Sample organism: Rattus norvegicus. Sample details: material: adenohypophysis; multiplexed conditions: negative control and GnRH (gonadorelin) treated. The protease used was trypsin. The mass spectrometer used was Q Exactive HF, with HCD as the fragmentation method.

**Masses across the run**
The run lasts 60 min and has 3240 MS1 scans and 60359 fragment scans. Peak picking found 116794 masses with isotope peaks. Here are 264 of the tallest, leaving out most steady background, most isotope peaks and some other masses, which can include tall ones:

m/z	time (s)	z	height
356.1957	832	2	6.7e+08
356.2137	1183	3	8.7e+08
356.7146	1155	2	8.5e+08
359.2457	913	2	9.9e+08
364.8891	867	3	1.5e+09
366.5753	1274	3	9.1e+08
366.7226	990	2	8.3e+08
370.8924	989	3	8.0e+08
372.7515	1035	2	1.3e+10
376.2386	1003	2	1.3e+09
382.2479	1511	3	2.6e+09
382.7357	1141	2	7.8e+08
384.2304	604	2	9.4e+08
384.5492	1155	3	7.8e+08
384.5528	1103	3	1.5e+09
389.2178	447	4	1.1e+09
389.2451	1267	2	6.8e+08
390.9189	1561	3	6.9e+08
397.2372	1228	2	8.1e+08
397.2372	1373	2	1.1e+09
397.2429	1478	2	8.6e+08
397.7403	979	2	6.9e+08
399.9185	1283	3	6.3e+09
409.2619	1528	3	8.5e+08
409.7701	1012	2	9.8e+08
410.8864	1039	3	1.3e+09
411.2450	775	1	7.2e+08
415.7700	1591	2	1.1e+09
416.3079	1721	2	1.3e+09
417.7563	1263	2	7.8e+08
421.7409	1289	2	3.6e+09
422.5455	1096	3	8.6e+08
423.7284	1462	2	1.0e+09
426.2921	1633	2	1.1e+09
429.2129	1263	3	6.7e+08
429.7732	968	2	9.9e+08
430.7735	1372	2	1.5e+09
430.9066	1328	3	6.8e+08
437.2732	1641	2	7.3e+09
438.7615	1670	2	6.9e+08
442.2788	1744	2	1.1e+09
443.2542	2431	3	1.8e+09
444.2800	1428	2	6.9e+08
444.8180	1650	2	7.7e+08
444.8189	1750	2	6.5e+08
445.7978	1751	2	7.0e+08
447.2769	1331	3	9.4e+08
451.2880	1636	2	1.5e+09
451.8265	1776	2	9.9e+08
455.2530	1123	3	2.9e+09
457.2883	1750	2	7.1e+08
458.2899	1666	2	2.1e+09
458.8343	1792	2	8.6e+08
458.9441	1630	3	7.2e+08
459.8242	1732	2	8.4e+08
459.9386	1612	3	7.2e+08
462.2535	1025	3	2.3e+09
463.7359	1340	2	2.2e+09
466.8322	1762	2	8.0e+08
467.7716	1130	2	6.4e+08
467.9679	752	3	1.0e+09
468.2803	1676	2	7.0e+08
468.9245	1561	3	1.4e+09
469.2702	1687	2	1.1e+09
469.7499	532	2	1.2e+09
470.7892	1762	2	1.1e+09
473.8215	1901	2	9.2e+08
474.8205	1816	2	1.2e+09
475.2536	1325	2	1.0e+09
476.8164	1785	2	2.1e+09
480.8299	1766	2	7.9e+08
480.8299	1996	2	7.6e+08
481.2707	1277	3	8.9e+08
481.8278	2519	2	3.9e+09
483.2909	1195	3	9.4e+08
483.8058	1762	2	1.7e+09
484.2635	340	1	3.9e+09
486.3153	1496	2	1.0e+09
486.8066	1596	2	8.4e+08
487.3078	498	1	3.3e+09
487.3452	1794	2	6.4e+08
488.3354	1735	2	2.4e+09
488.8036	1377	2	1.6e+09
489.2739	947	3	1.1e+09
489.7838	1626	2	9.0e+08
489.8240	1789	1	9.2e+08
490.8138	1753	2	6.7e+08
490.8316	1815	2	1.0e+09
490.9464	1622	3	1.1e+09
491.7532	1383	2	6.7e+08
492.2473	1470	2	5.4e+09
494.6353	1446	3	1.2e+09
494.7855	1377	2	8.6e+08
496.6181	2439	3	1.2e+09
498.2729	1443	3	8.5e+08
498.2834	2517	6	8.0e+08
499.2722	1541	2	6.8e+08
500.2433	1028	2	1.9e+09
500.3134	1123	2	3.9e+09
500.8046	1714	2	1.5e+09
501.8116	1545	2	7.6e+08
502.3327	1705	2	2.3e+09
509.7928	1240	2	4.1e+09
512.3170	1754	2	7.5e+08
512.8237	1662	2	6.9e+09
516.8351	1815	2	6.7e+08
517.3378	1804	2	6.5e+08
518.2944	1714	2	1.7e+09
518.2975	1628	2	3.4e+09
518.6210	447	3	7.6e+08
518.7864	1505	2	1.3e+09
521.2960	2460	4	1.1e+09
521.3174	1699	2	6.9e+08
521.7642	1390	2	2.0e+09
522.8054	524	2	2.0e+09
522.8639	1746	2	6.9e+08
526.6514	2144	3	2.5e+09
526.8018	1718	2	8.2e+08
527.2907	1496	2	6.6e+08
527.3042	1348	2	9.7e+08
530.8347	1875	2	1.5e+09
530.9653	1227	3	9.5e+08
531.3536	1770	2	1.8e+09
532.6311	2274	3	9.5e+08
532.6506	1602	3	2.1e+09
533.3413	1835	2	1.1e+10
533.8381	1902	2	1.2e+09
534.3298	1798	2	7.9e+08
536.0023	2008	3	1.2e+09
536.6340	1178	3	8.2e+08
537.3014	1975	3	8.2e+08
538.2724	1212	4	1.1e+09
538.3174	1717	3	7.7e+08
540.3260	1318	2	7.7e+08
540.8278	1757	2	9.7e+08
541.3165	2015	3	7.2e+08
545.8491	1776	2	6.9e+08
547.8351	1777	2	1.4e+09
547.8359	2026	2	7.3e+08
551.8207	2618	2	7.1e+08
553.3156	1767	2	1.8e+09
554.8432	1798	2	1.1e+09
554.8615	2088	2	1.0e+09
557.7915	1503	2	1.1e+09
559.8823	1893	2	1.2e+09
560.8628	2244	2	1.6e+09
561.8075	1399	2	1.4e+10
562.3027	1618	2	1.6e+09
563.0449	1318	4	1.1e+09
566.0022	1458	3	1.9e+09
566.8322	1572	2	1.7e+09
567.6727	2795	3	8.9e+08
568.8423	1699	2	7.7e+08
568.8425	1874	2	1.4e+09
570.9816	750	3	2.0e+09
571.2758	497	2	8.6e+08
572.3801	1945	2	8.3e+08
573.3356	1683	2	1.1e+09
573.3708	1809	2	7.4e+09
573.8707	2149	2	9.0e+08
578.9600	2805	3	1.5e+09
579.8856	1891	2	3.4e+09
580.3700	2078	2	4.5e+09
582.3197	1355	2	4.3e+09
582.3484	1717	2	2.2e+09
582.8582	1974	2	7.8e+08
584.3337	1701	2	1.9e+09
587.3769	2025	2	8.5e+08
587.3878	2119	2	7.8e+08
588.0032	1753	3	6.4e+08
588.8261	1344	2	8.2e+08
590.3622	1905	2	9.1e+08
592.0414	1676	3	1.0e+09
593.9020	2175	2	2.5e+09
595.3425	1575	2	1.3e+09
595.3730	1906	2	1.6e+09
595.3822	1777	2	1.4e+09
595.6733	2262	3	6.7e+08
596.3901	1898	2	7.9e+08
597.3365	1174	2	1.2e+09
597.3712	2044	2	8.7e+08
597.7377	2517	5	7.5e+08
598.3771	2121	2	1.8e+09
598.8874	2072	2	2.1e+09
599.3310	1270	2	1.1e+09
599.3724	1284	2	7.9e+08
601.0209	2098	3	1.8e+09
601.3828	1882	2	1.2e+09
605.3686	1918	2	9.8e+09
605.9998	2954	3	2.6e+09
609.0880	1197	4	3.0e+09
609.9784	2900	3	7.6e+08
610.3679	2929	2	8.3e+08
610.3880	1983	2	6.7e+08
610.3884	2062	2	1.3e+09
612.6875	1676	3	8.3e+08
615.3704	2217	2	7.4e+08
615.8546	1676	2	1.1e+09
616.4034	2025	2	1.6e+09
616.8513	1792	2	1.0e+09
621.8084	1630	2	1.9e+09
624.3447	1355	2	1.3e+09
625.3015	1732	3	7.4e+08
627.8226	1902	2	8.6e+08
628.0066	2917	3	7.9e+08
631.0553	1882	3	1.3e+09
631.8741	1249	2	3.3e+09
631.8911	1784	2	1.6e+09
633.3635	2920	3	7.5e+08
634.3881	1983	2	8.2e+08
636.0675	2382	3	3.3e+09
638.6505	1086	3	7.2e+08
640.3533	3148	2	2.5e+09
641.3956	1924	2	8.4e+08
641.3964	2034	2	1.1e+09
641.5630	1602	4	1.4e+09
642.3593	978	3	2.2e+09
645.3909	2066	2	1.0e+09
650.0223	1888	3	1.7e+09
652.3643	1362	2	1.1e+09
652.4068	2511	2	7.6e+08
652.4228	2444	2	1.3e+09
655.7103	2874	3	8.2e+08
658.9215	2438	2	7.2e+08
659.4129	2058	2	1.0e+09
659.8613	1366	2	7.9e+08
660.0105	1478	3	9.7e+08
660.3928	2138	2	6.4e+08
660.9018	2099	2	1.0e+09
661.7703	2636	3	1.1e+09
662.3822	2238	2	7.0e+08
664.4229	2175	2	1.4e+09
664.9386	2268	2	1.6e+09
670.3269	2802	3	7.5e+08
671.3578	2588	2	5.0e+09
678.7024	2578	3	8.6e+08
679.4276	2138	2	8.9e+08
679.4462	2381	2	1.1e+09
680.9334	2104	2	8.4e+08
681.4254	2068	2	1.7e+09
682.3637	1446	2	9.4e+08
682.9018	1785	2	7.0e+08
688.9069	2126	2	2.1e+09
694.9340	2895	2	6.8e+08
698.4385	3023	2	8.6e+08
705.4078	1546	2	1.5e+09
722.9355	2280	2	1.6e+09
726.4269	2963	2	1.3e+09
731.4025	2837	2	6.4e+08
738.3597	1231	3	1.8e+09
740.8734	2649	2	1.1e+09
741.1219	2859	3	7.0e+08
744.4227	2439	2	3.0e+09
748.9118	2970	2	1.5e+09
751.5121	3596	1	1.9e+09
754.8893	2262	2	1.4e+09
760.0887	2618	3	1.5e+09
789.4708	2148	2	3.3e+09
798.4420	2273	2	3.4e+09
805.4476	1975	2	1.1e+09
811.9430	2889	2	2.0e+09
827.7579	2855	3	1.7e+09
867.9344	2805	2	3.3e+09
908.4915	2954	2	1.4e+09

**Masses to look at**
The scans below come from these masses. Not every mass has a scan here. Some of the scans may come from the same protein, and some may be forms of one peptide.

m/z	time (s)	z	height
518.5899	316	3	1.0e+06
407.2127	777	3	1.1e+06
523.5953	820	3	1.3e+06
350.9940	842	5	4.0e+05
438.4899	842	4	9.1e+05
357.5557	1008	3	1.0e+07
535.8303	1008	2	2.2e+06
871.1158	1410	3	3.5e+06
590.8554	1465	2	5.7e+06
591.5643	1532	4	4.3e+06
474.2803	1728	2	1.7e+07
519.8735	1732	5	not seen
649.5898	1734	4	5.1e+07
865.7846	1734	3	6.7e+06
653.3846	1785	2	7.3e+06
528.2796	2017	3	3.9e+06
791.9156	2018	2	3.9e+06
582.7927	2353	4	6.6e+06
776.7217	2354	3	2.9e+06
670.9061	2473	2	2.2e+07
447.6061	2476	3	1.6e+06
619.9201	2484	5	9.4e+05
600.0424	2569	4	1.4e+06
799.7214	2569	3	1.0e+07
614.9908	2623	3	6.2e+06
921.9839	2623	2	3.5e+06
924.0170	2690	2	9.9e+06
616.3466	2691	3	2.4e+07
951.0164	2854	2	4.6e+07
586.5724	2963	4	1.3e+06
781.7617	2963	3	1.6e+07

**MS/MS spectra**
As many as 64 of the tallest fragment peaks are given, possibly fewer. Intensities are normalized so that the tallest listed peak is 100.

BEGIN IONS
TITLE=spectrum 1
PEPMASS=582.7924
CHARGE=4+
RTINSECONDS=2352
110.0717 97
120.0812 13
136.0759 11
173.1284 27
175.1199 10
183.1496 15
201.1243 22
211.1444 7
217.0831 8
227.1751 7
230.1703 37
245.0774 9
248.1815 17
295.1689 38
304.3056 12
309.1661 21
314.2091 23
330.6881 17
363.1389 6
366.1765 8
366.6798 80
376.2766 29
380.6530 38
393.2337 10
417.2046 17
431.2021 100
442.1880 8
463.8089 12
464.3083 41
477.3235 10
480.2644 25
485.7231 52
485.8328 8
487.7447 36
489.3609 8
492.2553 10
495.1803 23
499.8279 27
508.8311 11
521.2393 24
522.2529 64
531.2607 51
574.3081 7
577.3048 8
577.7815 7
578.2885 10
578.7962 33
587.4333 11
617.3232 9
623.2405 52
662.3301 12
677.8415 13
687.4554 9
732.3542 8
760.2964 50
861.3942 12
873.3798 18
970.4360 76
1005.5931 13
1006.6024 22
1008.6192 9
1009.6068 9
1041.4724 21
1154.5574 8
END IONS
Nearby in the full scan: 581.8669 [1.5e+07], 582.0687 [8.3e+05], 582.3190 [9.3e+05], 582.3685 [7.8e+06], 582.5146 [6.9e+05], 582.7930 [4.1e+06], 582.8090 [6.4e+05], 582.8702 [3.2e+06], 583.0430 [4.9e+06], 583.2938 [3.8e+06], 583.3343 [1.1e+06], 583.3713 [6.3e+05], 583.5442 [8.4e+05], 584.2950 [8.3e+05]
First choice: [+229.1629]-YSHDELSILAPLHQC[+57.0215]C[+57.0215]R
Confidence: secure, 99%
Lower-ranked matches: none found
Assigned peaks: 175.1199: y1, 495.1803: y3, 623.2405: y4, 760.2964: y5, 380.6530: y5^2, 873.3798: y6, 970.4360: y7, 485.7231: y7^2, 1041.4724: y8, 521.2393: y8^2, 1154.5574: y9, 577.7815: y9^2, 677.8415: y11^2, 393.2337: b1, 480.2644: b2, 617.3232: b3, 309.1661: b3^2, 732.3542: b4, 366.6798: b4^2, 861.3942: b5, 431.2021: b5^2, 487.7447: b6^2, 531.2607: b7^2, 522.2529: b7-H2O^2, 578.7962: b8-H2O^2, 578.2885: p-H2O^4, 173.1284: int LS-CO, 183.1496: int PL-CO, 201.1243: int LS, 211.1444: int PL, 217.0831: int DE-CO, 227.1751: int IL, 245.0774: int DE, 314.2091: int LSI, 110.0717: Imm-H, 136.0759: Imm-Y, 230.1703: whole tag

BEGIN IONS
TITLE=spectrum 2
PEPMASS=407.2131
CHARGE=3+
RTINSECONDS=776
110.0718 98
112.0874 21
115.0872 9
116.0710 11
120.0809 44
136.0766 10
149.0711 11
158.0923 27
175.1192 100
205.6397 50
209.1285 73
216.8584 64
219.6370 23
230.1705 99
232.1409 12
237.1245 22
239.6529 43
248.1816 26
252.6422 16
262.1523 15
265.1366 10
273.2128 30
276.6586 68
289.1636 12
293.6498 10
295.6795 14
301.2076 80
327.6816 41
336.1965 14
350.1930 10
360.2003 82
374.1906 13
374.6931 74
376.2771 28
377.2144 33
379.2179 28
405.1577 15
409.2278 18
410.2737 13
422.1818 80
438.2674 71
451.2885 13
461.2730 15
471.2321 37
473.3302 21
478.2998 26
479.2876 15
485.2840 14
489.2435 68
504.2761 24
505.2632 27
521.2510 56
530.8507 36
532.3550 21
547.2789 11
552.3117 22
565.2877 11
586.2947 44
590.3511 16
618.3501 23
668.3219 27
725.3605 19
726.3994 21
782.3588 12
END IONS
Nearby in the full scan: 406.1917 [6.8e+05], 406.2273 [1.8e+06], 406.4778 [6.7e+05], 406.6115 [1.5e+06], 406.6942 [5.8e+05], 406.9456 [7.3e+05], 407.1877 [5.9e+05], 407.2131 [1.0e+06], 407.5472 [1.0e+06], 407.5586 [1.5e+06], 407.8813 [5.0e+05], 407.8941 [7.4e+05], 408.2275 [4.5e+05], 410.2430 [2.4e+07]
First choice: [+229.1629]-AHNFVC[+57.0215]SR
Confidence: secure, 99%
Lower-ranked matches: none found
Assigned peaks: 175.1192: y1, 262.1523: y2, 422.1818: y3, 521.2510: y4, 668.3219: y5, 782.3588: y6, 301.2076: b1, 438.2674: b2, 219.6370: b2^2, 552.3117: b3, 276.6586: b3^2, 350.1930: b4^2, 158.0923: y1-NH3, 405.1577: y3-NH3, 471.2321: b6-NH3^2, 273.2128: a1, 410.2737: a2, 110.0718: Imm-H, 112.0874: Imm-R-NH3, 120.0809: Imm-F, 230.1705: whole tag

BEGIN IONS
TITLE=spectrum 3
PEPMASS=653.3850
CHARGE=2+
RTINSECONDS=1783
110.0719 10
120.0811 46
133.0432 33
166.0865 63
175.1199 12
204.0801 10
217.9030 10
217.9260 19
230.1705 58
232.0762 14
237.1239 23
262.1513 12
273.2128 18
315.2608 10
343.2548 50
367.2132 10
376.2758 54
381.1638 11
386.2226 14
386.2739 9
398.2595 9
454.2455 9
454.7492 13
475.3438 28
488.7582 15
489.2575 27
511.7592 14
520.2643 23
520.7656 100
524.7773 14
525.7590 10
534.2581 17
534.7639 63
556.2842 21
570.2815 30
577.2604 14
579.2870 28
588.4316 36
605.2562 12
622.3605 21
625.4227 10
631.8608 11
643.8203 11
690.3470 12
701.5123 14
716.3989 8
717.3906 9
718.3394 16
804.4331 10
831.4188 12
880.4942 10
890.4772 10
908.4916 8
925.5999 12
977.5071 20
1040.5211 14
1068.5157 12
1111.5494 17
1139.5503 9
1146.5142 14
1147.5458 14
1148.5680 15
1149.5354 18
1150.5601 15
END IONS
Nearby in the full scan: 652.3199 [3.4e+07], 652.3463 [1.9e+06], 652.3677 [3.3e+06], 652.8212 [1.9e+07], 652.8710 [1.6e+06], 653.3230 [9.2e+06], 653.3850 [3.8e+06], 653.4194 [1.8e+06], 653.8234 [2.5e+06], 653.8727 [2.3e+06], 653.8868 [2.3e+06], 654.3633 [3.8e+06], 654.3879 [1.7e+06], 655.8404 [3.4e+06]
First choice: [+229.1629]-C[+47.9847]SHLLVK[+229.1629]
Confidence: probable, 90%
Lower-ranked matches: none found
Assigned peaks: 376.2758: y1, 475.3438: y2, 588.4316: y3, 701.5123: y4, 925.5999: y6, 381.1638: b1, 605.2562: b3, 718.3394: b4, 831.4188: b5, 577.2604: a3, 690.3470: a4, 110.0719: Imm-H, 230.1705: whole tag

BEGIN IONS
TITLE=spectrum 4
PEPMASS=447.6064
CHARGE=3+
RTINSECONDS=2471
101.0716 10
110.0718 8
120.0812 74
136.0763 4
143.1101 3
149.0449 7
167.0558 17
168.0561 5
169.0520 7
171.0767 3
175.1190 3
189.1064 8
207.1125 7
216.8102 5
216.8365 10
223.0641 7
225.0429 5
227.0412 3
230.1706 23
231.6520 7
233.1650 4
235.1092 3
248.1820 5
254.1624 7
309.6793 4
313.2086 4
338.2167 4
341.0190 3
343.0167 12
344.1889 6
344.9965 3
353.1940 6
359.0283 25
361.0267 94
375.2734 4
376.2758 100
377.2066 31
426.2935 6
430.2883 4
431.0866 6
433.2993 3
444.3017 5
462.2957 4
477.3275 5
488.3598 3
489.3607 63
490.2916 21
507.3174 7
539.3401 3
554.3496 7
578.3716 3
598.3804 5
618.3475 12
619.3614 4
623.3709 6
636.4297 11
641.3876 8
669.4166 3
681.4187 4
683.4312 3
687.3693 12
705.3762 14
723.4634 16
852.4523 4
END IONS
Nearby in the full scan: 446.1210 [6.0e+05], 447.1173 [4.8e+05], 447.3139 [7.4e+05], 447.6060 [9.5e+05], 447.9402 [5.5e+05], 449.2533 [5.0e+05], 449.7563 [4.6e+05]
First choice: [+229.1629]-M[+15.9949]LQSFIK[+229.1629]
Confidence: secure, 99%
Lower-ranked matches: none found
Assigned peaks: 376.2758: y1, 489.3607: y2, 636.4297: y3, 723.4634: y4, 377.2066: b1, 490.2916: b2, 618.3475: b3, 705.3762: b4, 852.4523: b5, 426.2935: b2-CH4SO, 554.3496: b3-CH4SO, 641.3876: b4-CH4SO, 687.3693: b4-H2O, 462.2957: a2, 207.1125: int SF-CO, 235.1092: int SF, 101.0716: Imm-Q, 120.0812: Imm-F, 230.1706: whole tag

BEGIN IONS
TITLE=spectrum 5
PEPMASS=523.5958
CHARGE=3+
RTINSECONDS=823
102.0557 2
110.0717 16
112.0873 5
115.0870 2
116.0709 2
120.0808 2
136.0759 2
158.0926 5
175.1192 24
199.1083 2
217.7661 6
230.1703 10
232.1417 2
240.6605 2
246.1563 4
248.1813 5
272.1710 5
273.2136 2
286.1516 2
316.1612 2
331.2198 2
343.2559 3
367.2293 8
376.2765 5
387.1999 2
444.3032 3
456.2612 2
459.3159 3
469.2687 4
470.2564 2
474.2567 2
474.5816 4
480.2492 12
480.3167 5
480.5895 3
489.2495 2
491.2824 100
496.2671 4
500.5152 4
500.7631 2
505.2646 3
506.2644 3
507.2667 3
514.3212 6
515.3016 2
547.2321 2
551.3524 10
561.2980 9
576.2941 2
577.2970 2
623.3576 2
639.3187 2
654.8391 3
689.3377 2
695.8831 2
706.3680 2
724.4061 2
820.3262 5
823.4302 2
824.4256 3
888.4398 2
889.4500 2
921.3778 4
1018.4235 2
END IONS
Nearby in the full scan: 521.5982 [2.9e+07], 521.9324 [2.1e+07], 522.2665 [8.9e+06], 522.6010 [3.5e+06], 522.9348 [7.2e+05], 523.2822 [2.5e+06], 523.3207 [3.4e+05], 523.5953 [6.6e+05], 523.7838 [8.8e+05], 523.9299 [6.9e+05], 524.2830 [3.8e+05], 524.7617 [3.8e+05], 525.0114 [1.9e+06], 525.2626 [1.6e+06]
First choice: [+229.1629]-HLAPTGSEC[+57.0215]PDR
Confidence: secure, 99%
Lower-ranked matches: none found
Assigned peaks: 175.1192: y1, 387.1999: y3, 547.2321: y4, 820.3262: y7, 921.3778: y8, 1018.4235: y9, 367.2293: b1, 480.3167: b2, 240.6605: b2^2, 551.3524: b3, 158.0926: y1-NH3, 102.0557: Imm-E, 110.0717: Imm-H, 112.0873: Imm-R-NH3, 230.1703: whole tag

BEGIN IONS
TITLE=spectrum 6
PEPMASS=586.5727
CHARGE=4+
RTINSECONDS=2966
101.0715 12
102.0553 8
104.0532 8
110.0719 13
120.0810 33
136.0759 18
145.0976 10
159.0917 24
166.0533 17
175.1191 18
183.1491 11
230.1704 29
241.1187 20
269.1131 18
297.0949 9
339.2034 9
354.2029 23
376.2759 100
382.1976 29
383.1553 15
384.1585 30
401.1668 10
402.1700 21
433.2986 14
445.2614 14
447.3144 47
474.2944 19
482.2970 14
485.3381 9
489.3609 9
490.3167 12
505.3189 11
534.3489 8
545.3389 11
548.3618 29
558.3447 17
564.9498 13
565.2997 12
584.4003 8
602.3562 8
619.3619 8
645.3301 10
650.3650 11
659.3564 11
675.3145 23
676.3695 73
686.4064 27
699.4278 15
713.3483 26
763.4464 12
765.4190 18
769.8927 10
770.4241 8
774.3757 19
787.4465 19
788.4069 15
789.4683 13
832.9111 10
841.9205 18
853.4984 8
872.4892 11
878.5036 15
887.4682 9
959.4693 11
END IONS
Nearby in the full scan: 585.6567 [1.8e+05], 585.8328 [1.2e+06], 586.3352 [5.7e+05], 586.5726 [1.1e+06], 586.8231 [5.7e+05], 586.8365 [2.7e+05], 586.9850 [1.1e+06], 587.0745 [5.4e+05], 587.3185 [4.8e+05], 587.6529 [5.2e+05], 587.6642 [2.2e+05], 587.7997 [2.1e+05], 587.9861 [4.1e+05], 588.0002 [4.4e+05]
First choice: [+229.1629]-MSLDPADLTHDISGLTAK[+229.1629]
Confidence: probable, 90%
Lower-ranked matches: none found
Assigned peaks: 376.2759: y1, 447.3144: y2, 548.3618: y3, 959.4693: b7, 713.3483: b11^2, 769.8927: b12^2, 841.9205: b14^2, 832.9111: b14-H2O^2, 104.0532: Imm-M, 110.0719: Imm-H, 230.1704: whole tag

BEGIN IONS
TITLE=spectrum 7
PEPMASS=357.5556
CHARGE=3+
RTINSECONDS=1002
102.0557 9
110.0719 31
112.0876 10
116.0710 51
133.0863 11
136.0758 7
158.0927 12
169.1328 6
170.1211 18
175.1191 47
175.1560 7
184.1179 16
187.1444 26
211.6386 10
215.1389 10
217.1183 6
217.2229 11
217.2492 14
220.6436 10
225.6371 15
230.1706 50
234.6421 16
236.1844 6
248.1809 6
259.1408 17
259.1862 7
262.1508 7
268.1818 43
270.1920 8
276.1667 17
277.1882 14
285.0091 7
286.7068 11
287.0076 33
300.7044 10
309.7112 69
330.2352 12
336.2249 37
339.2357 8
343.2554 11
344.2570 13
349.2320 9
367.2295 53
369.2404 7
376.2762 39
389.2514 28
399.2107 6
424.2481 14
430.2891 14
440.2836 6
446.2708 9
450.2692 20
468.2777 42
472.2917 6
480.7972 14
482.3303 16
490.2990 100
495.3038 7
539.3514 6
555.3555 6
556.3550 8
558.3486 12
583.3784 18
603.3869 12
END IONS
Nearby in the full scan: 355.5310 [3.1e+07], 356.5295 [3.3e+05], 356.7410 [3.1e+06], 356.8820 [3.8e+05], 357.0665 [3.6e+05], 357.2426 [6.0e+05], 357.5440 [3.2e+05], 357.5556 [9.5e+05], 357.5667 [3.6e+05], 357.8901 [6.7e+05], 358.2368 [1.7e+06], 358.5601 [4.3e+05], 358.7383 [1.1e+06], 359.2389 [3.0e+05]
First choice: [+229.1629]-HTITLTR
Confidence: secure, 99%
Lower-ranked matches: none found
Assigned peaks: 175.1191: y1, 276.1667: y2, 389.2514: y3, 490.2990: y4, 603.3869: y5, 367.2295: b1, 184.1179: b1^2, 468.2777: b2, 234.6421: b2^2, 158.0927: y1-NH3, 259.1408: y2-NH3, 472.2917: y4-H2O, 450.2692: b2-H2O, 225.6371: b2-H2O^2, 339.2357: a1, 440.2836: a2, 110.0719: Imm-H, 112.0876: Imm-R-NH3, 230.1706: whole tag

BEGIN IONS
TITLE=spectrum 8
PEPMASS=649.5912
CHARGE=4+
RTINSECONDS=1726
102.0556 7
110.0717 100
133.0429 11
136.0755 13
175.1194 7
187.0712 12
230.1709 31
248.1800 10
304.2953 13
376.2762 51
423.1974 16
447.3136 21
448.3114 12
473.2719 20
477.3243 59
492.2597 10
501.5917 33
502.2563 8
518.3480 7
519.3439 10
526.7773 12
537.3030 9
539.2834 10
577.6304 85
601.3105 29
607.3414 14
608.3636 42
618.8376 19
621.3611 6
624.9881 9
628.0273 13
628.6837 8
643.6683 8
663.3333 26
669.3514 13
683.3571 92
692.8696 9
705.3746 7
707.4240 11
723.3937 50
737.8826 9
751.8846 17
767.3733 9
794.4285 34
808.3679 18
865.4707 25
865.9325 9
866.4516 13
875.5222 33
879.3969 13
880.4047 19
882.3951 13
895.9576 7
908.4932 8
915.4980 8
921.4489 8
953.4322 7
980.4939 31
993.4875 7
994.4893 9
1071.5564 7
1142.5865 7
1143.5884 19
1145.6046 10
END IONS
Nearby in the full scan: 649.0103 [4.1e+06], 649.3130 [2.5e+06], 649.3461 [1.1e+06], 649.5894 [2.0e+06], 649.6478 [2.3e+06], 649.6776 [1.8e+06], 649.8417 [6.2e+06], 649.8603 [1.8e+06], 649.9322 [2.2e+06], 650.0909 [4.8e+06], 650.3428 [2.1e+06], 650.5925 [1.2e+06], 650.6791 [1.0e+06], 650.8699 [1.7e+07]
First choice: [+229.1629]-NK[+229.1629]EDQYEHLDAADMTK[+229.1629]
Confidence: secure, 99%
Lower-ranked matches: none found
Assigned peaks: 376.2762: y1, 477.3243: y2, 608.3636: y3, 723.3937: y4, 794.4285: y5, 865.4707: y6, 980.4939: y7, 473.2719: b4^2, 537.3030: b5^2, 618.8376: b6^2, 683.3571: b7^2, 751.8846: b8^2, 501.5917: b8^3, 539.2834: b9^3, 865.9325: b10^2, 577.6304: b10^3, 601.3105: b11^3, 624.9881: b12^3, 994.4893: b13^2, 663.3333: b13^3, 705.3746: y4-H2O, 187.0712: int DA, 102.0556: Imm-E, 110.0717: Imm-H, 136.0755: Imm-Y, 230.1709: whole tag

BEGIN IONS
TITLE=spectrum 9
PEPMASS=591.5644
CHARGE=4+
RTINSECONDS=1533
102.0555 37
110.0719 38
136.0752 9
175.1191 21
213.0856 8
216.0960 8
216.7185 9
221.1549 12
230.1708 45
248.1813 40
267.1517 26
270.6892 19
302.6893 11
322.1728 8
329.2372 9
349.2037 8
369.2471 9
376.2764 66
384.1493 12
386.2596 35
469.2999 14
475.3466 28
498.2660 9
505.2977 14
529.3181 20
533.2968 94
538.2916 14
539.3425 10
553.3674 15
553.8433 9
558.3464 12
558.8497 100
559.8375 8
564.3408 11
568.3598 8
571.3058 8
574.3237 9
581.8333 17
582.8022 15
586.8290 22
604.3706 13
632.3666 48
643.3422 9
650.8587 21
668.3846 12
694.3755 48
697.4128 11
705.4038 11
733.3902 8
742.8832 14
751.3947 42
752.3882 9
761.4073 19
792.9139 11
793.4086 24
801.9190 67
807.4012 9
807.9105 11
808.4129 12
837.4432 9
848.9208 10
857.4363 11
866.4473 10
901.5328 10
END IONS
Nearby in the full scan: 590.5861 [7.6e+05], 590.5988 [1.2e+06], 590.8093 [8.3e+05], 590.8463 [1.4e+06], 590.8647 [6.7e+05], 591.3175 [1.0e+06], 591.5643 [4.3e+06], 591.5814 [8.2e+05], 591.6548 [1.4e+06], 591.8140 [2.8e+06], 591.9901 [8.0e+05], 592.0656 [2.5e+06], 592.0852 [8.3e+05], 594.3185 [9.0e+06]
First choice: [+229.1629]-VGM[+15.9949]VETNSQDRPVDDVK[+229.1629]
Confidence: secure, 99%
Lower-ranked matches: none found
Assigned peaks: 376.2764: y1, 475.3466: y2, 705.4038: y4, 901.5328: y6, 529.3181: y7^2, 586.8290: y8^2, 650.8587: y9^2, 694.3755: y10^2, 751.3947: y11^2, 801.9190: y12^2, 866.4473: y13^2, 329.2372: b1, 386.2596: b2, 533.2968: b3, 632.3666: b4, 761.4073: b5, 742.8832: y11-NH3^2, 792.9139: y12-H2O^2, 793.4086: y12-NH3^2, 857.4363: y13-H2O^2, 469.2999: b3-CH4SO, 697.4128: b5-CH4SO, 505.2977: a3, 604.3706: a4, 102.0555: Imm-E, 230.1708: whole tag

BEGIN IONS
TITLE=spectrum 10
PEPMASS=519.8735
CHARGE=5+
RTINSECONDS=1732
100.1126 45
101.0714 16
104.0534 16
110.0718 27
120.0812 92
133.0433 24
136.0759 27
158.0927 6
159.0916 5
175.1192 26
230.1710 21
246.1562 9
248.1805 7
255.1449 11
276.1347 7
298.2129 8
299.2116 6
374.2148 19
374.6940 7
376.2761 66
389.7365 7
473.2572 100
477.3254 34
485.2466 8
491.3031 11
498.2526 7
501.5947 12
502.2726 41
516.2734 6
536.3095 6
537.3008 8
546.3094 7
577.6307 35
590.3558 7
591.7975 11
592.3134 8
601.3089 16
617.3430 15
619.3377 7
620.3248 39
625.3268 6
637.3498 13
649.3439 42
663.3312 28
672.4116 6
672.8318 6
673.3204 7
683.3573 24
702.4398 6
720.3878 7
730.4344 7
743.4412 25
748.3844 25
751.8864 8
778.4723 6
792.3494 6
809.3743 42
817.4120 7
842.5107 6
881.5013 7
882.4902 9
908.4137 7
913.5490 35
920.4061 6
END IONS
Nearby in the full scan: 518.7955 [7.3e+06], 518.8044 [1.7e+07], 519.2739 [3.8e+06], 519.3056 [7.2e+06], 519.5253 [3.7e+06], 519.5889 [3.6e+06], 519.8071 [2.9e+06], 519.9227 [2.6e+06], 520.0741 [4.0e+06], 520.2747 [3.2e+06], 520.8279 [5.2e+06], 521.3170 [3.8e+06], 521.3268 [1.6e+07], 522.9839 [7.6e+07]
Same neutral mass as scan 8, in a different charge state and at about the same time. The peaks in common include scan 8's b7^2, b8^2, b8^3, b10^3, b11^3, b13^3, y1 and y2.
First choice: [+229.1629]-NK[+229.1629]EDQYEHLDAADMTK[+229.1629]
Confidence: secure, 98%
Lower-ranked matches: none found
Assigned peaks: 376.2761: y1, 477.3254: y2, 537.3008: b5^2, 683.3573: b7^2, 751.8864: b8^2, 501.5947: b8^3, 577.6307: b10^3, 601.3089: b11^3, 663.3312: b13^3, 590.3558: y3-H2O, 516.2734: p-H2O^5, 101.0714: Imm-Q, 104.0534: Imm-M, 110.0718: Imm-H, 136.0759: Imm-Y, 230.1710: whole tag
Likely interfering peptide: [+229.1629]-GADFQC[+57.0215]FQQAR/3 at m/z 519.59, with 175.1192: y1, 246.1562: y2, 374.2148: y3, 473.2572: b3, 502.2726: y4, 620.3248: b4, 649.3439: y5, 748.3844: b5, 809.3743: y6, 908.4137: b6

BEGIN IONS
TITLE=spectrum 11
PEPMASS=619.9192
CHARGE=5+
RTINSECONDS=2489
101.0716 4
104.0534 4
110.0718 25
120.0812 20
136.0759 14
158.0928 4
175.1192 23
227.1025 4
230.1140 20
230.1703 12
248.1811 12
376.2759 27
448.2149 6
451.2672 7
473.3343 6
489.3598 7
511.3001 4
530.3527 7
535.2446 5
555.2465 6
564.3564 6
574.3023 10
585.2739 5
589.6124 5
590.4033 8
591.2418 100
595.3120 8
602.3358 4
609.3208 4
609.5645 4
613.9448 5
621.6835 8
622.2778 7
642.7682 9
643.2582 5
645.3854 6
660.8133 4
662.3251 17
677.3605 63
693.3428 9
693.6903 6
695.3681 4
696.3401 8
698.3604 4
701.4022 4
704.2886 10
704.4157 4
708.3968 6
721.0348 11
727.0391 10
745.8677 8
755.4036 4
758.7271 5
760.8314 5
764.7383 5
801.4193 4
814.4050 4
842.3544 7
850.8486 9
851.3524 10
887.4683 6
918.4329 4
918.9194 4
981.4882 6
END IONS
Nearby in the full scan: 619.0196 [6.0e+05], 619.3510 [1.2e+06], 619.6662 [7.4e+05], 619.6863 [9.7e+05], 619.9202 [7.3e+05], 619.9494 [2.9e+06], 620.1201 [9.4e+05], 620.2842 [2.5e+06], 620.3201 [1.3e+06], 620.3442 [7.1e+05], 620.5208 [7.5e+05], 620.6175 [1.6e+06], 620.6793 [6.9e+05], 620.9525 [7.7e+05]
First choice: unassigned

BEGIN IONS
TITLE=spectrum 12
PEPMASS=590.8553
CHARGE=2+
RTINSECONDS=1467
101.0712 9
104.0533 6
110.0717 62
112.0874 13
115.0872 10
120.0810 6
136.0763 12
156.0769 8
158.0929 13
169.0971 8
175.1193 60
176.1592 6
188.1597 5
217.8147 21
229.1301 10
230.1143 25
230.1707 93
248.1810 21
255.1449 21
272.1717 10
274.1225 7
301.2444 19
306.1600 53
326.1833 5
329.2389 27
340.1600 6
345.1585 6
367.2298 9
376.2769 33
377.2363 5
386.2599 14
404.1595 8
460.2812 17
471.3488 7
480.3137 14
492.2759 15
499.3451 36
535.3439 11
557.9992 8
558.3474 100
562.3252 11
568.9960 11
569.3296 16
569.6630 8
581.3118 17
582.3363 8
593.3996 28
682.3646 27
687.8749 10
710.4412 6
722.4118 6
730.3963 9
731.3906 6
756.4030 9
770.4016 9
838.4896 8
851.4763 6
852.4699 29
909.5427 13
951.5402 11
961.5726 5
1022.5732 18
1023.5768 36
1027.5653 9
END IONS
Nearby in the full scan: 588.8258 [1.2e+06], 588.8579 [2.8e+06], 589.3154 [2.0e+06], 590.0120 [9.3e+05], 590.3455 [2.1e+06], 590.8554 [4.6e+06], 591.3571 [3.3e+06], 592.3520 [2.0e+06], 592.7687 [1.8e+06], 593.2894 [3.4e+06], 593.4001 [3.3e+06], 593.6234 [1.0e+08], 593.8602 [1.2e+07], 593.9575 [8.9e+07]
First choice: [+229.1629]-VGIPNQAPR
Confidence: secure, 99%
Lower-ranked matches: none found
Assigned peaks: 175.1193: y1, 272.1717: y2, 682.3646: y6, 852.4699: y8, 329.2389: b1, 386.2599: b2, 499.3451: b3, 710.4412: b5, 909.5427: b7, 158.0929: y1-NH3, 255.1449: y2-NH3, 326.1833: y3-NH3, 301.2444: a1, 471.3488: a3, 582.3363: p-NH3^2, 340.1600: int PNQ, 101.0712: Imm-Q, 112.0874: Imm-R-NH3, 230.1707: whole tag

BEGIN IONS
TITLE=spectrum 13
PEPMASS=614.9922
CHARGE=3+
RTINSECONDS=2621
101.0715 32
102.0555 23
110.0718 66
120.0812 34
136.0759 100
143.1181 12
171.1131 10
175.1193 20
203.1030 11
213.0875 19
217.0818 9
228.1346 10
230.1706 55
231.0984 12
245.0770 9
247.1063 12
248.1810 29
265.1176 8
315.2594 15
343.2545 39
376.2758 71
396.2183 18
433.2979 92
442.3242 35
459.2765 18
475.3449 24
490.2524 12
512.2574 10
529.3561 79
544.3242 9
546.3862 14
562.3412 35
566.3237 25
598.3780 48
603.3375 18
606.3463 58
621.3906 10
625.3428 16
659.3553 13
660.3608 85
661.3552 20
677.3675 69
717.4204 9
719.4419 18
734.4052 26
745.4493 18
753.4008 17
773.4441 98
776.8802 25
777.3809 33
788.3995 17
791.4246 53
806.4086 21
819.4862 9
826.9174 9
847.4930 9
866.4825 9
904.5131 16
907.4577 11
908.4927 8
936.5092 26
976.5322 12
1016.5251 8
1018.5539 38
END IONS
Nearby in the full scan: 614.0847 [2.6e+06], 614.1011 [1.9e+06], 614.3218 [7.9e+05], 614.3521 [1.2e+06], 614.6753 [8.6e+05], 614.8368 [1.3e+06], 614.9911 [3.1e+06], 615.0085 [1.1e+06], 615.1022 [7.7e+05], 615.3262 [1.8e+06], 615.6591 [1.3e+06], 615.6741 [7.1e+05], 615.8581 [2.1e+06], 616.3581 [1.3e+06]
First choice: [+229.1629]-EMLGLYTEN[+0.9840]EGK[+229.1629]
Confidence: secure, 99%
Lower-ranked matches: none found
Assigned peaks: 376.2758: y1, 433.2979: y2, 562.3412: y3, 677.3675: y4, 806.4086: y5, 907.4577: y6, 490.2524: b2, 603.3375: b3, 660.3608: b4, 773.4441: b5, 936.5092: b6, 544.3242: y3-H2O, 659.3553: y4-H2O, 788.3995: y5-H2O, 745.4493: a5, 102.0555: Imm-E, 136.0759: Imm-Y, 230.1706: whole tag

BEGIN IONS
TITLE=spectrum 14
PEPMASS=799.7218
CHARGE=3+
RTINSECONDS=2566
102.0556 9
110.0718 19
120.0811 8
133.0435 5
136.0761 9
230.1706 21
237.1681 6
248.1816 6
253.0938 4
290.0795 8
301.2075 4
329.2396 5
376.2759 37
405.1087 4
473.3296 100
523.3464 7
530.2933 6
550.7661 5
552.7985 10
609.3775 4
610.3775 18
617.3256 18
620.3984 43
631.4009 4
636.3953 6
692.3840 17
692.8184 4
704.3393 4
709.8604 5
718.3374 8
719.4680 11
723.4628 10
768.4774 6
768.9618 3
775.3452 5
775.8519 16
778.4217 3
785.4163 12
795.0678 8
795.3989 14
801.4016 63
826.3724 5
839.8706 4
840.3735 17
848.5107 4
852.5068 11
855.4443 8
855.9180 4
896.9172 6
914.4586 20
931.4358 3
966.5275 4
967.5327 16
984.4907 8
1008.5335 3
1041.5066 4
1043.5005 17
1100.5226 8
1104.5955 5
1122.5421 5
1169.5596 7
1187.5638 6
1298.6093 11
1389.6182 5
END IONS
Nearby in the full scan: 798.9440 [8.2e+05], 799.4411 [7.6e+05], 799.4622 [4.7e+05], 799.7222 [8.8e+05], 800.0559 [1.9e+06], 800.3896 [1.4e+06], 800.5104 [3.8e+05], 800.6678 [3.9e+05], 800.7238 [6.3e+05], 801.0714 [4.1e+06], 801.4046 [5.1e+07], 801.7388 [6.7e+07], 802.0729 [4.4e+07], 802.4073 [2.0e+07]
First choice: [+229.1629]-WNSPAEEGSSDC[+57.0215]EVFPK[+229.1629]
Confidence: secure, 99%
Lower-ranked matches: none found
Assigned peaks: 376.2759: y1, 473.3296: y2, 237.1681: y2^2, 620.3984: y3, 719.4680: y4, 848.5107: y5, 1008.5335: y6, 530.2933: b2, 617.3256: b3, 785.4163: b5, 914.4586: b6, 1043.5005: b7, 1100.5226: b8, 1187.5638: b9, 1389.6182: b11, 290.0795: int C[+57.0215]E, 405.1087: int DC[+57.0215]E, 102.0556: Imm-E, 120.0811: Imm-F, 133.0435: Imm-C(cam), 230.1706: whole tag

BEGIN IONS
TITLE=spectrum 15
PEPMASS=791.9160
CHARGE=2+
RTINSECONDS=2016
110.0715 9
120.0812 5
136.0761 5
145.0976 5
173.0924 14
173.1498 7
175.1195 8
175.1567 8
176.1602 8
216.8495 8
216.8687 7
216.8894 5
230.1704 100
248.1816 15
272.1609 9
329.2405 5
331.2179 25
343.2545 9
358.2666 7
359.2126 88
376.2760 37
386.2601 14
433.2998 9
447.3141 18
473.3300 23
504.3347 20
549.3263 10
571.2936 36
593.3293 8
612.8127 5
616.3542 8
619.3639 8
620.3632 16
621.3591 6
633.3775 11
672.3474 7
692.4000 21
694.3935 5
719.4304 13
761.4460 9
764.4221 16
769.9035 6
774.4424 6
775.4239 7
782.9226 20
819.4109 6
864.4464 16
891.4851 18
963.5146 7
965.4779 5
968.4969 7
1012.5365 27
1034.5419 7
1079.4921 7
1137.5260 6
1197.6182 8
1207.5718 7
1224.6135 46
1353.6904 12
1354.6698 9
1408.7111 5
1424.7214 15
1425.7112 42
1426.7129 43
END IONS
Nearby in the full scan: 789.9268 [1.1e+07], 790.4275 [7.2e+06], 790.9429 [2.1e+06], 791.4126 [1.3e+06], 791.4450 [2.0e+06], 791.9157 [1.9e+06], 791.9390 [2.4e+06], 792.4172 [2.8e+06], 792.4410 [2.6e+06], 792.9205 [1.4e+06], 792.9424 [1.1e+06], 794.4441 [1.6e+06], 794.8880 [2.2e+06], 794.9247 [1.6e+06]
First choice: [+229.1629]-EPDTFMEQK[+229.1629]
Confidence: secure, 99%
Lower-ranked matches: none found
Assigned peaks: 376.2760: y1, 504.3347: y2, 633.3775: y3, 764.4221: y4, 1012.5365: y6, 1224.6135: y8, 612.8127: y8^2, 359.2126: b1, 571.2936: b3, 672.3474: b4, 819.4109: b5, 1079.4921: b7, 358.2666: y1-H2O, 616.3542: y3-NH3, 331.2179: a1, 120.0812: Imm-F, 230.1704: whole tag
Likely interfering peptide: [+229.1629]-GVYAVGDVC[+57.0215]GK[+229.1629]/2 at m/z 791.94, with 386.2601: b2, 433.2998: y2, 549.3263: b3, 593.3293: y3, 620.3632: b4, 692.4000: y4, 719.4304: b5, 864.4464: y6, 891.4851: b7, 963.5146: y7, 1197.6182: y9

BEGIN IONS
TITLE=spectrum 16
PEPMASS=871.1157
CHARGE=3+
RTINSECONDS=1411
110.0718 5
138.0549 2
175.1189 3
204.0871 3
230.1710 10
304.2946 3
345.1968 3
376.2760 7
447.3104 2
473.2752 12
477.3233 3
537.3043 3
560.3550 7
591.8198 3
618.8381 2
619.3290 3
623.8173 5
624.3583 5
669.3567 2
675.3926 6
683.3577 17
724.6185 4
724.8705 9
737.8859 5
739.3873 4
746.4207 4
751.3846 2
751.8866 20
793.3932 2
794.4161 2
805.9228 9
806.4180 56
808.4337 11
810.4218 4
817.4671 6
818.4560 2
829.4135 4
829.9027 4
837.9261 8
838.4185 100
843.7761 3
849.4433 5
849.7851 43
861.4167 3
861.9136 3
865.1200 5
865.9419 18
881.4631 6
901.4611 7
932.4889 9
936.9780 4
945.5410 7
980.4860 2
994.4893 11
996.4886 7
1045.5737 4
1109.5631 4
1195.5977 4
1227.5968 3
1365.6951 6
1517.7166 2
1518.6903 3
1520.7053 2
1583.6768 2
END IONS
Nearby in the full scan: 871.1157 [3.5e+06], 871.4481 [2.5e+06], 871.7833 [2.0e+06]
Relative to scan 8, the neutral mass is about 15.99 Da heavier. The peaks in common include scan 8's b5^2, b6^2, b7^2, b8^2, b10^2, b13^2, y1 and y2. Moved by the same mass: that scan's y3 to 624.3583, y4 to 739.3873, y5 to 810.4218, y6 to 881.4631, y7 to 996.4886.
First choice: [+229.1629]-NK[+229.1629]EDQYEHLDAADM[+15.9949]TK[+229.1629]
Confidence: secure, 99%
Lower-ranked matches: none found
Assigned peaks: 376.2760: y1, 477.3233: y2, 624.3583: y3, 739.3873: y4, 810.4218: y5, 881.4631: y6, 996.4886: y7, 1109.5631: y8, 623.8173: y9^2, 945.5410: b4, 473.2752: b4^2, 537.3043: b5^2, 618.8381: b6^2, 1365.6951: b7, 683.3577: b7^2, 751.8866: b8^2, 808.4337: b9^2, 865.9419: b10^2, 901.4611: b11^2, 936.9780: b12^2, 994.4893: b13^2, 675.3926: y4-CH4SO, 746.4207: y5-CH4SO, 793.3932: y5-NH3, 817.4671: y6-CH4SO, 932.4889: y7-CH4SO, 1045.5737: y8-CH4SO, 591.8198: y9-CH4SO^2, 849.7851: p-CH4SO^3, 865.1200: p-H2O^3, 110.0718: Imm-H, 230.1710: whole tag

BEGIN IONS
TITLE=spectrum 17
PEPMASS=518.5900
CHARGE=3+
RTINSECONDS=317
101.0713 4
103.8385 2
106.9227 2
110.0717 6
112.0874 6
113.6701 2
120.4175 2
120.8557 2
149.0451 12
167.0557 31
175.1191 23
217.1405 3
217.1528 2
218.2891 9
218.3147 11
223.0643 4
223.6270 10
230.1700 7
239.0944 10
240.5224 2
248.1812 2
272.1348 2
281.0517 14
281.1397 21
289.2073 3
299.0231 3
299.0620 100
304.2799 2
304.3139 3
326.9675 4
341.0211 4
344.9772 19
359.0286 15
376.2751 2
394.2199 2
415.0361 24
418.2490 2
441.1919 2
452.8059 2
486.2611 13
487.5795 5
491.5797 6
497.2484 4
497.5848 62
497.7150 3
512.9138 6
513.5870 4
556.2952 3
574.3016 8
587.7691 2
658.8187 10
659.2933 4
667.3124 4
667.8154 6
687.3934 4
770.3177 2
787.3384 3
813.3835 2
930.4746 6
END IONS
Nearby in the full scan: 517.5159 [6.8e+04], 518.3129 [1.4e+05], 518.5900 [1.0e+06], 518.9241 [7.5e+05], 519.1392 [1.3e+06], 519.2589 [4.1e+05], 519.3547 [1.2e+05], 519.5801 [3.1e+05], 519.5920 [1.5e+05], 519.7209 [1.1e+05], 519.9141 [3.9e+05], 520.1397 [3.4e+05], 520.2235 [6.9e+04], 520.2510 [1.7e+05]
First choice: unassigned

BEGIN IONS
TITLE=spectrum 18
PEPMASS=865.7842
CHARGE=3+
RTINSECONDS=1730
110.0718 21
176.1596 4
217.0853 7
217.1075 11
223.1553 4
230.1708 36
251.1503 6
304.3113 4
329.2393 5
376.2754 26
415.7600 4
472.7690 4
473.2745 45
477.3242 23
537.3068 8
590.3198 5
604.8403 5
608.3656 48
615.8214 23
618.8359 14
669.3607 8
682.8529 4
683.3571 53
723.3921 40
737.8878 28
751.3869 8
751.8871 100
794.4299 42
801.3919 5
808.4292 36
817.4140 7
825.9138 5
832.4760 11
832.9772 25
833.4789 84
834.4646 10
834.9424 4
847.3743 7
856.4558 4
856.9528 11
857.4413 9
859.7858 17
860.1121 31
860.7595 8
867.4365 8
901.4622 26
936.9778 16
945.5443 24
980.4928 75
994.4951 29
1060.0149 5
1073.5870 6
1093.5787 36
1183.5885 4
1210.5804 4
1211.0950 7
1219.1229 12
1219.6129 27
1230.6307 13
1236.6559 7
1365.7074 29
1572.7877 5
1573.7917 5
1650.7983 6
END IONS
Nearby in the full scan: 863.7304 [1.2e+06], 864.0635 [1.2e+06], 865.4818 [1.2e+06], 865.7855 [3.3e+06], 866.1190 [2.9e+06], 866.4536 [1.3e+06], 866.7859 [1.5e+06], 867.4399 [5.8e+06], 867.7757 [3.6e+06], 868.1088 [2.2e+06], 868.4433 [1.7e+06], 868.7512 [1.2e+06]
Same neutral mass as scan 10, at another charge and at about the same time. The peaks in common include that scan's b5^2, b7^2, b8^2, y1 and y2.
First choice: [+229.1629]-NK[+229.1629]EDQYEHLDAADMTK[+229.1629]
Confidence: secure, 99%
Lower-ranked matches: none found
Assigned peaks: 376.2754: y1, 477.3242: y2, 608.3656: y3, 723.3921: y4, 794.4299: y5, 980.4928: y7, 1093.5787: y8, 1230.6307: y9, 615.8214: y9^2, 1650.7983: y12, 751.3869: y15^3, 415.7600: b3^2, 945.5443: b4, 473.2745: b4^2, 537.3068: b5^2, 1236.6559: b6, 618.8359: b6^2, 1365.7074: b7, 683.3571: b7^2, 751.8871: b8^2, 808.4292: b9^2, 901.4622: b11^2, 936.9778: b12^2, 994.4951: b13^2, 1060.0149: b14^2, 859.7858: p-H2O^3, 860.1121: p-NH3^3, 223.1553: int HL-CO, 251.1503: int HL, 110.0718: Imm-H, 230.1708: whole tag

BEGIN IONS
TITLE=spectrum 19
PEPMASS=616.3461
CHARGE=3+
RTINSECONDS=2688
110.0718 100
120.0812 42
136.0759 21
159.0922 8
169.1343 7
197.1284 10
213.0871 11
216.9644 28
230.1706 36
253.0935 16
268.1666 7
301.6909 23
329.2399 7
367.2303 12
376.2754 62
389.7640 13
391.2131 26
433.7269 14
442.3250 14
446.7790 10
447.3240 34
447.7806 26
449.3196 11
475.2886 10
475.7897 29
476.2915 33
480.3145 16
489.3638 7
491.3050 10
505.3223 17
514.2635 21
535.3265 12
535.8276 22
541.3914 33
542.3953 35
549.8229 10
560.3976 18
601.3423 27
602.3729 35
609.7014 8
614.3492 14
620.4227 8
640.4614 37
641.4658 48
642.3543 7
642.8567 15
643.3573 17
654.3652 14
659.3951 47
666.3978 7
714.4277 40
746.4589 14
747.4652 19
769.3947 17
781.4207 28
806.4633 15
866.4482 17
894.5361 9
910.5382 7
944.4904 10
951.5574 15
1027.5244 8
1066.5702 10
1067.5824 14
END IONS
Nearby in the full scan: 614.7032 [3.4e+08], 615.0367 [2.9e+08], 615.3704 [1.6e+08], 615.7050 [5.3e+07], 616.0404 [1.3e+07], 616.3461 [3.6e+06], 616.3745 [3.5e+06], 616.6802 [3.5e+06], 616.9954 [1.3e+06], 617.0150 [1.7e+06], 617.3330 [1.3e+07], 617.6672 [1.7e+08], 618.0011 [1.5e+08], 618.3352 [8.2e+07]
First choice: [+229.1629]-EEIIPVAPDYDK[+229.1629]
Confidence: secure, 99%
Lower-ranked matches: none found
Assigned peaks: 376.2754: y1, 491.3050: y2, 654.3652: y3, 769.3947: y4, 866.4482: y5, 433.7269: y5^2, 601.3423: b3, 714.4277: b4, 910.5382: b6, 136.0759: Imm-Y, 230.1706: whole tag

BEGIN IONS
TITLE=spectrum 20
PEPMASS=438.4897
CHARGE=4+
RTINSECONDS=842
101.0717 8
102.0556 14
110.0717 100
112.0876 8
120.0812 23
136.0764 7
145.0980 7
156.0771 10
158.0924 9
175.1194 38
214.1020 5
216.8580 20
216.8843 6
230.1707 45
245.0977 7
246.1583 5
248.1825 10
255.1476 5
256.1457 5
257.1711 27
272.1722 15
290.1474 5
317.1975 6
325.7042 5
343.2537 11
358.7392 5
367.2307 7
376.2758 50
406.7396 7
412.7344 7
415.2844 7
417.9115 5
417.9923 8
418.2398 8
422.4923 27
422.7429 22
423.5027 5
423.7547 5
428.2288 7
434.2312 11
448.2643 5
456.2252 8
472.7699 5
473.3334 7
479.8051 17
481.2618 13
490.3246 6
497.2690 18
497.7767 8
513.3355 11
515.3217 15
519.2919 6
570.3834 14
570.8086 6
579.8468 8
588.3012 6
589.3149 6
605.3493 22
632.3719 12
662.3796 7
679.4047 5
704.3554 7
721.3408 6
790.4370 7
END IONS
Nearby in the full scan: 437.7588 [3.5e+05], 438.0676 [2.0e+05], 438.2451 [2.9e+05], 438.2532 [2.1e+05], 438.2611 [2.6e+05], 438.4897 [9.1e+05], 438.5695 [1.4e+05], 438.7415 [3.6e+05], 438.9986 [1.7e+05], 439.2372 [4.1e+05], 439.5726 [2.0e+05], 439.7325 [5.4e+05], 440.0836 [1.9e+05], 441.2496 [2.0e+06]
First choice: [+229.1629]-IFDGQHSSHHK[+229.1629]
Confidence: secure, 99%
Lower-ranked matches: none found
Assigned peaks: 376.2758: y1, 513.3355: y2, 257.1711: y2^2, 325.7042: y3^2, 412.7344: y5^2, 481.2618: y6^2, 343.2537: b1, 490.3246: b2, 605.3493: b3, 662.3796: b4, 790.4370: b5, 434.2312: p-NH3^4, 101.0717: Imm-Q, 110.0717: Imm-H, 120.0812: Imm-F, 230.1707: whole tag

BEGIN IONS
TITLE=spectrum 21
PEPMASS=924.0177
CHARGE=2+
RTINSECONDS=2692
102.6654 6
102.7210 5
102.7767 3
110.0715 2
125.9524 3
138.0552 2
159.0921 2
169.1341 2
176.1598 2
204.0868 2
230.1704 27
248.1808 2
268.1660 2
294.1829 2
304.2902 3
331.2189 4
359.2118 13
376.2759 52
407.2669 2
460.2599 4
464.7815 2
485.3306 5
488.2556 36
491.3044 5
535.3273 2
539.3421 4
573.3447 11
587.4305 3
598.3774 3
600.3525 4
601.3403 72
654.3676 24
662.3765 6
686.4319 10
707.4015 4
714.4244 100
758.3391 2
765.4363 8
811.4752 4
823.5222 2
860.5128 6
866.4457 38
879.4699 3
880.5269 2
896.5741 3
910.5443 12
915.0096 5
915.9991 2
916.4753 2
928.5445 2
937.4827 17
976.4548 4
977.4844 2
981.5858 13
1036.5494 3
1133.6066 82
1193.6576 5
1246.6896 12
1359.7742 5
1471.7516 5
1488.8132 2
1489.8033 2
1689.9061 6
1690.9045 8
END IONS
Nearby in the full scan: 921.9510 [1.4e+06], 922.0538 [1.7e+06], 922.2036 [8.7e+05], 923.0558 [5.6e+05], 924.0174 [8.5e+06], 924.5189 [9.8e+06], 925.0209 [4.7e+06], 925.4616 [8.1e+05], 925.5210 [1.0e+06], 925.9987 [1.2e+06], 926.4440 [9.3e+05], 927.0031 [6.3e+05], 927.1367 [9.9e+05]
Same neutral mass as scan 19, in a different charge state and at about the same time. The peaks in common include scan 19's b3, b4, b6, y1, y2, y3 and y5.
First choice: [+229.1629]-EEIIPVAPDYDK[+229.1629]
Confidence: secure, 99%
Lower-ranked matches: none found
Assigned peaks: 376.2759: y1, 491.3044: y2, 654.3676: y3, 866.4457: y5, 937.4827: y6, 1036.5494: y7, 1133.6066: y8, 1246.6896: y9, 1359.7742: y10, 1488.8132: y11, 359.2118: b1, 488.2556: b2, 601.3403: b3, 714.4244: b4, 811.4752: b5, 910.5443: b6, 981.5858: b7, 1193.6576: b9, 1471.7516: b11, 331.2189: a1, 460.2599: a2, 573.3447: a3, 686.4319: a4, 915.0096: p-H2O^2, 268.1660: int PVA, 230.1704: whole tag

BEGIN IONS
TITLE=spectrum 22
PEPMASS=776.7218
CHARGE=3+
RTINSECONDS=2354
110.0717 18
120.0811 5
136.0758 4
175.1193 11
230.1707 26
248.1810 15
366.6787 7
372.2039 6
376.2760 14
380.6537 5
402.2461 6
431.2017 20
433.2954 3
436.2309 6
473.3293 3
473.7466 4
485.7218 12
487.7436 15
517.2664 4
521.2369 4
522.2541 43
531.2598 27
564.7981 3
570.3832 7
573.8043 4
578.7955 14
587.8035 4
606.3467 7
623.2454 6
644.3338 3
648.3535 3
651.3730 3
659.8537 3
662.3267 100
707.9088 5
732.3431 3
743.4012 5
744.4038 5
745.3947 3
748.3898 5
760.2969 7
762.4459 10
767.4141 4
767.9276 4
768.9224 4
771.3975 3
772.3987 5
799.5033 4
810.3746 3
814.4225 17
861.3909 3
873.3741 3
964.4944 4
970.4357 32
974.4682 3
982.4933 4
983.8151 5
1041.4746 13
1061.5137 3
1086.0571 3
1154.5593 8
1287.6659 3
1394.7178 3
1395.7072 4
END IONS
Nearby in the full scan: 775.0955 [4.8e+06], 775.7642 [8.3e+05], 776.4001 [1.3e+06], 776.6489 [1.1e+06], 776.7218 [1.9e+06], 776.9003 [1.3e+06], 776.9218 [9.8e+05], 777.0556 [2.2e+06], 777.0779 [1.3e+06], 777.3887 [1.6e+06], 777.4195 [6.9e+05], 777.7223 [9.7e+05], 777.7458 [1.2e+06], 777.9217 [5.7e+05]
Same neutral mass as scan 1, at another charge and at about the same time. Shared peaks include that scan's y5, y5^2, y6, y7, y7^2, y8, y8^2 and y9.
First choice: [+229.1629]-YSHDELSILAPLHQC[+57.0215]C[+57.0215]R
Confidence: secure, 99%
Lower-ranked matches: none found
Assigned peaks: 175.1193: y1, 623.2454: y4, 760.2969: y5, 380.6537: y5^2, 873.3741: y6, 970.4357: y7, 485.7218: y7^2, 1041.4746: y8, 521.2369: y8^2, 1154.5593: y9, 732.3431: b4, 366.6787: b4^2, 861.3909: b5, 431.2017: b5^2, 974.4682: b6, 487.7436: b6^2, 1061.5137: b7, 531.2598: b7^2, 587.8035: b8^2, 1287.6659: b9, 644.3338: b9^2, 522.2541: b7-H2O^2, 578.7955: b8-H2O^2, 110.0717: Imm-H, 136.0758: Imm-Y, 230.1707: whole tag

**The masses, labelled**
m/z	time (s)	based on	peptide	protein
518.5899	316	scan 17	no label	-
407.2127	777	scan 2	[+229.1629]-AHNFVC[+57.0215]SR	Frem1
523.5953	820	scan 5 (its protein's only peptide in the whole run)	[+229.1629]-HLAPTGSEC[+57.0215]PDR	Pabpc4 (rests on one peptide)
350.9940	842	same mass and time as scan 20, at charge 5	[+229.1629]-IFDGQHSSHHK[+229.1629]	Frem1
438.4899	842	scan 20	[+229.1629]-IFDGQHSSHHK[+229.1629]	Frem1
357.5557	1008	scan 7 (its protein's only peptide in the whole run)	[+229.1629]-HTITLTR	Ctbp1 (or a close relative) (rests on one peptide)
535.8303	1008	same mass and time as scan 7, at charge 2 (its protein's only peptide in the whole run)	[+229.1629]-HTITLTR	Ctbp1 (or a close relative) (rests on one peptide)
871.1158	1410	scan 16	[+229.1629]-NK[+229.1629]EDQYEHLDAADM[+15.9949]TK[+229.1629]	Hspa4
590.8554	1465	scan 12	[+229.1629]-VGIPNQAPR	Frem1
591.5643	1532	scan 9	[+229.1629]-VGM[+15.9949]VETNSQDRPVDDVK[+229.1629]	Ppil1
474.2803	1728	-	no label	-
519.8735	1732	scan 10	[+229.1629]-NK[+229.1629]EDQYEHLDAADMTK[+229.1629]	Hspa4
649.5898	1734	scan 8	[+229.1629]-NK[+229.1629]EDQYEHLDAADMTK[+229.1629]	Hspa4
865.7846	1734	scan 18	[+229.1629]-NK[+229.1629]EDQYEHLDAADMTK[+229.1629]	Hspa4
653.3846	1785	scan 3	[+229.1629]-C[+47.9847]SHLLVK[+229.1629]	Pin1
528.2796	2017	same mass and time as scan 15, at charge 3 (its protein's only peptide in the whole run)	[+229.1629]-EPDTFMEQK[+229.1629]	Cdh1 (rests on one peptide)
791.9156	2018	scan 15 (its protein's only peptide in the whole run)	[+229.1629]-EPDTFMEQK[+229.1629]	Cdh1 (rests on one peptide)
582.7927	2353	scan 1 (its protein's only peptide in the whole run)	[+229.1629]-YSHDELSILAPLHQC[+57.0215]C[+57.0215]R	Fam20c (rests on one peptide)
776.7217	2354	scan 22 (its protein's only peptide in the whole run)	[+229.1629]-YSHDELSILAPLHQC[+57.0215]C[+57.0215]R	Fam20c (rests on one peptide)
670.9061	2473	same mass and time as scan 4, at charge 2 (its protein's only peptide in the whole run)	[+229.1629]-M[+15.9949]LQSFIK[+229.1629]	Atp5mpl (rests on one peptide)
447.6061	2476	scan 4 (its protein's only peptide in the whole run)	[+229.1629]-M[+15.9949]LQSFIK[+229.1629]	Atp5mpl (rests on one peptide)
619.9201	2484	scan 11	no label	-
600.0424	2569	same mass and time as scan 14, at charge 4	[+229.1629]-WNSPAEEGSSDC[+57.0215]EVFPK[+229.1629]	Hspa4
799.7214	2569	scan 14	[+229.1629]-WNSPAEEGSSDC[+57.0215]EVFPK[+229.1629]	Hspa4
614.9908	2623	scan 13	[+229.1629]-EMLGLYTEN[+0.9840]EGK[+229.1629]	Hspa4
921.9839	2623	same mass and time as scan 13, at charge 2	[+229.1629]-EMLGLYTEN[+0.9840]EGK[+229.1629]	Hspa4
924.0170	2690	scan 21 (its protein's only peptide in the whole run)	[+229.1629]-EEIIPVAPDYDK[+229.1629]	Acadm (rests on one peptide)
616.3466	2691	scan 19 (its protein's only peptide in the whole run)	[+229.1629]-EEIIPVAPDYDK[+229.1629]	Acadm (rests on one peptide)
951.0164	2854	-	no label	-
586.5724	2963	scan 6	[+229.1629]-MSLDPADLTHDISGLTAK[+229.1629]	Nenf
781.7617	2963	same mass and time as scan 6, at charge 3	[+229.1629]-MSLDPADLTHDISGLTAK[+229.1629]	Nenf

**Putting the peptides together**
- Scans 2, 12 and 20: 3 peptides of Fras1 related extracellular matrix 1 (Frem1, A0A0G2KB00). These scans cover residues 294-302, 505-515 and 2158-2165 of its 2167 residues.
- Scans 8, 10, 13, 14, 16 and 18: 3 peptides of Heat shock 70 kDa protein 4 (Hspa4, O88600). These scans cover residues 406-422, 592-603 and 718-733 of its 840 residues.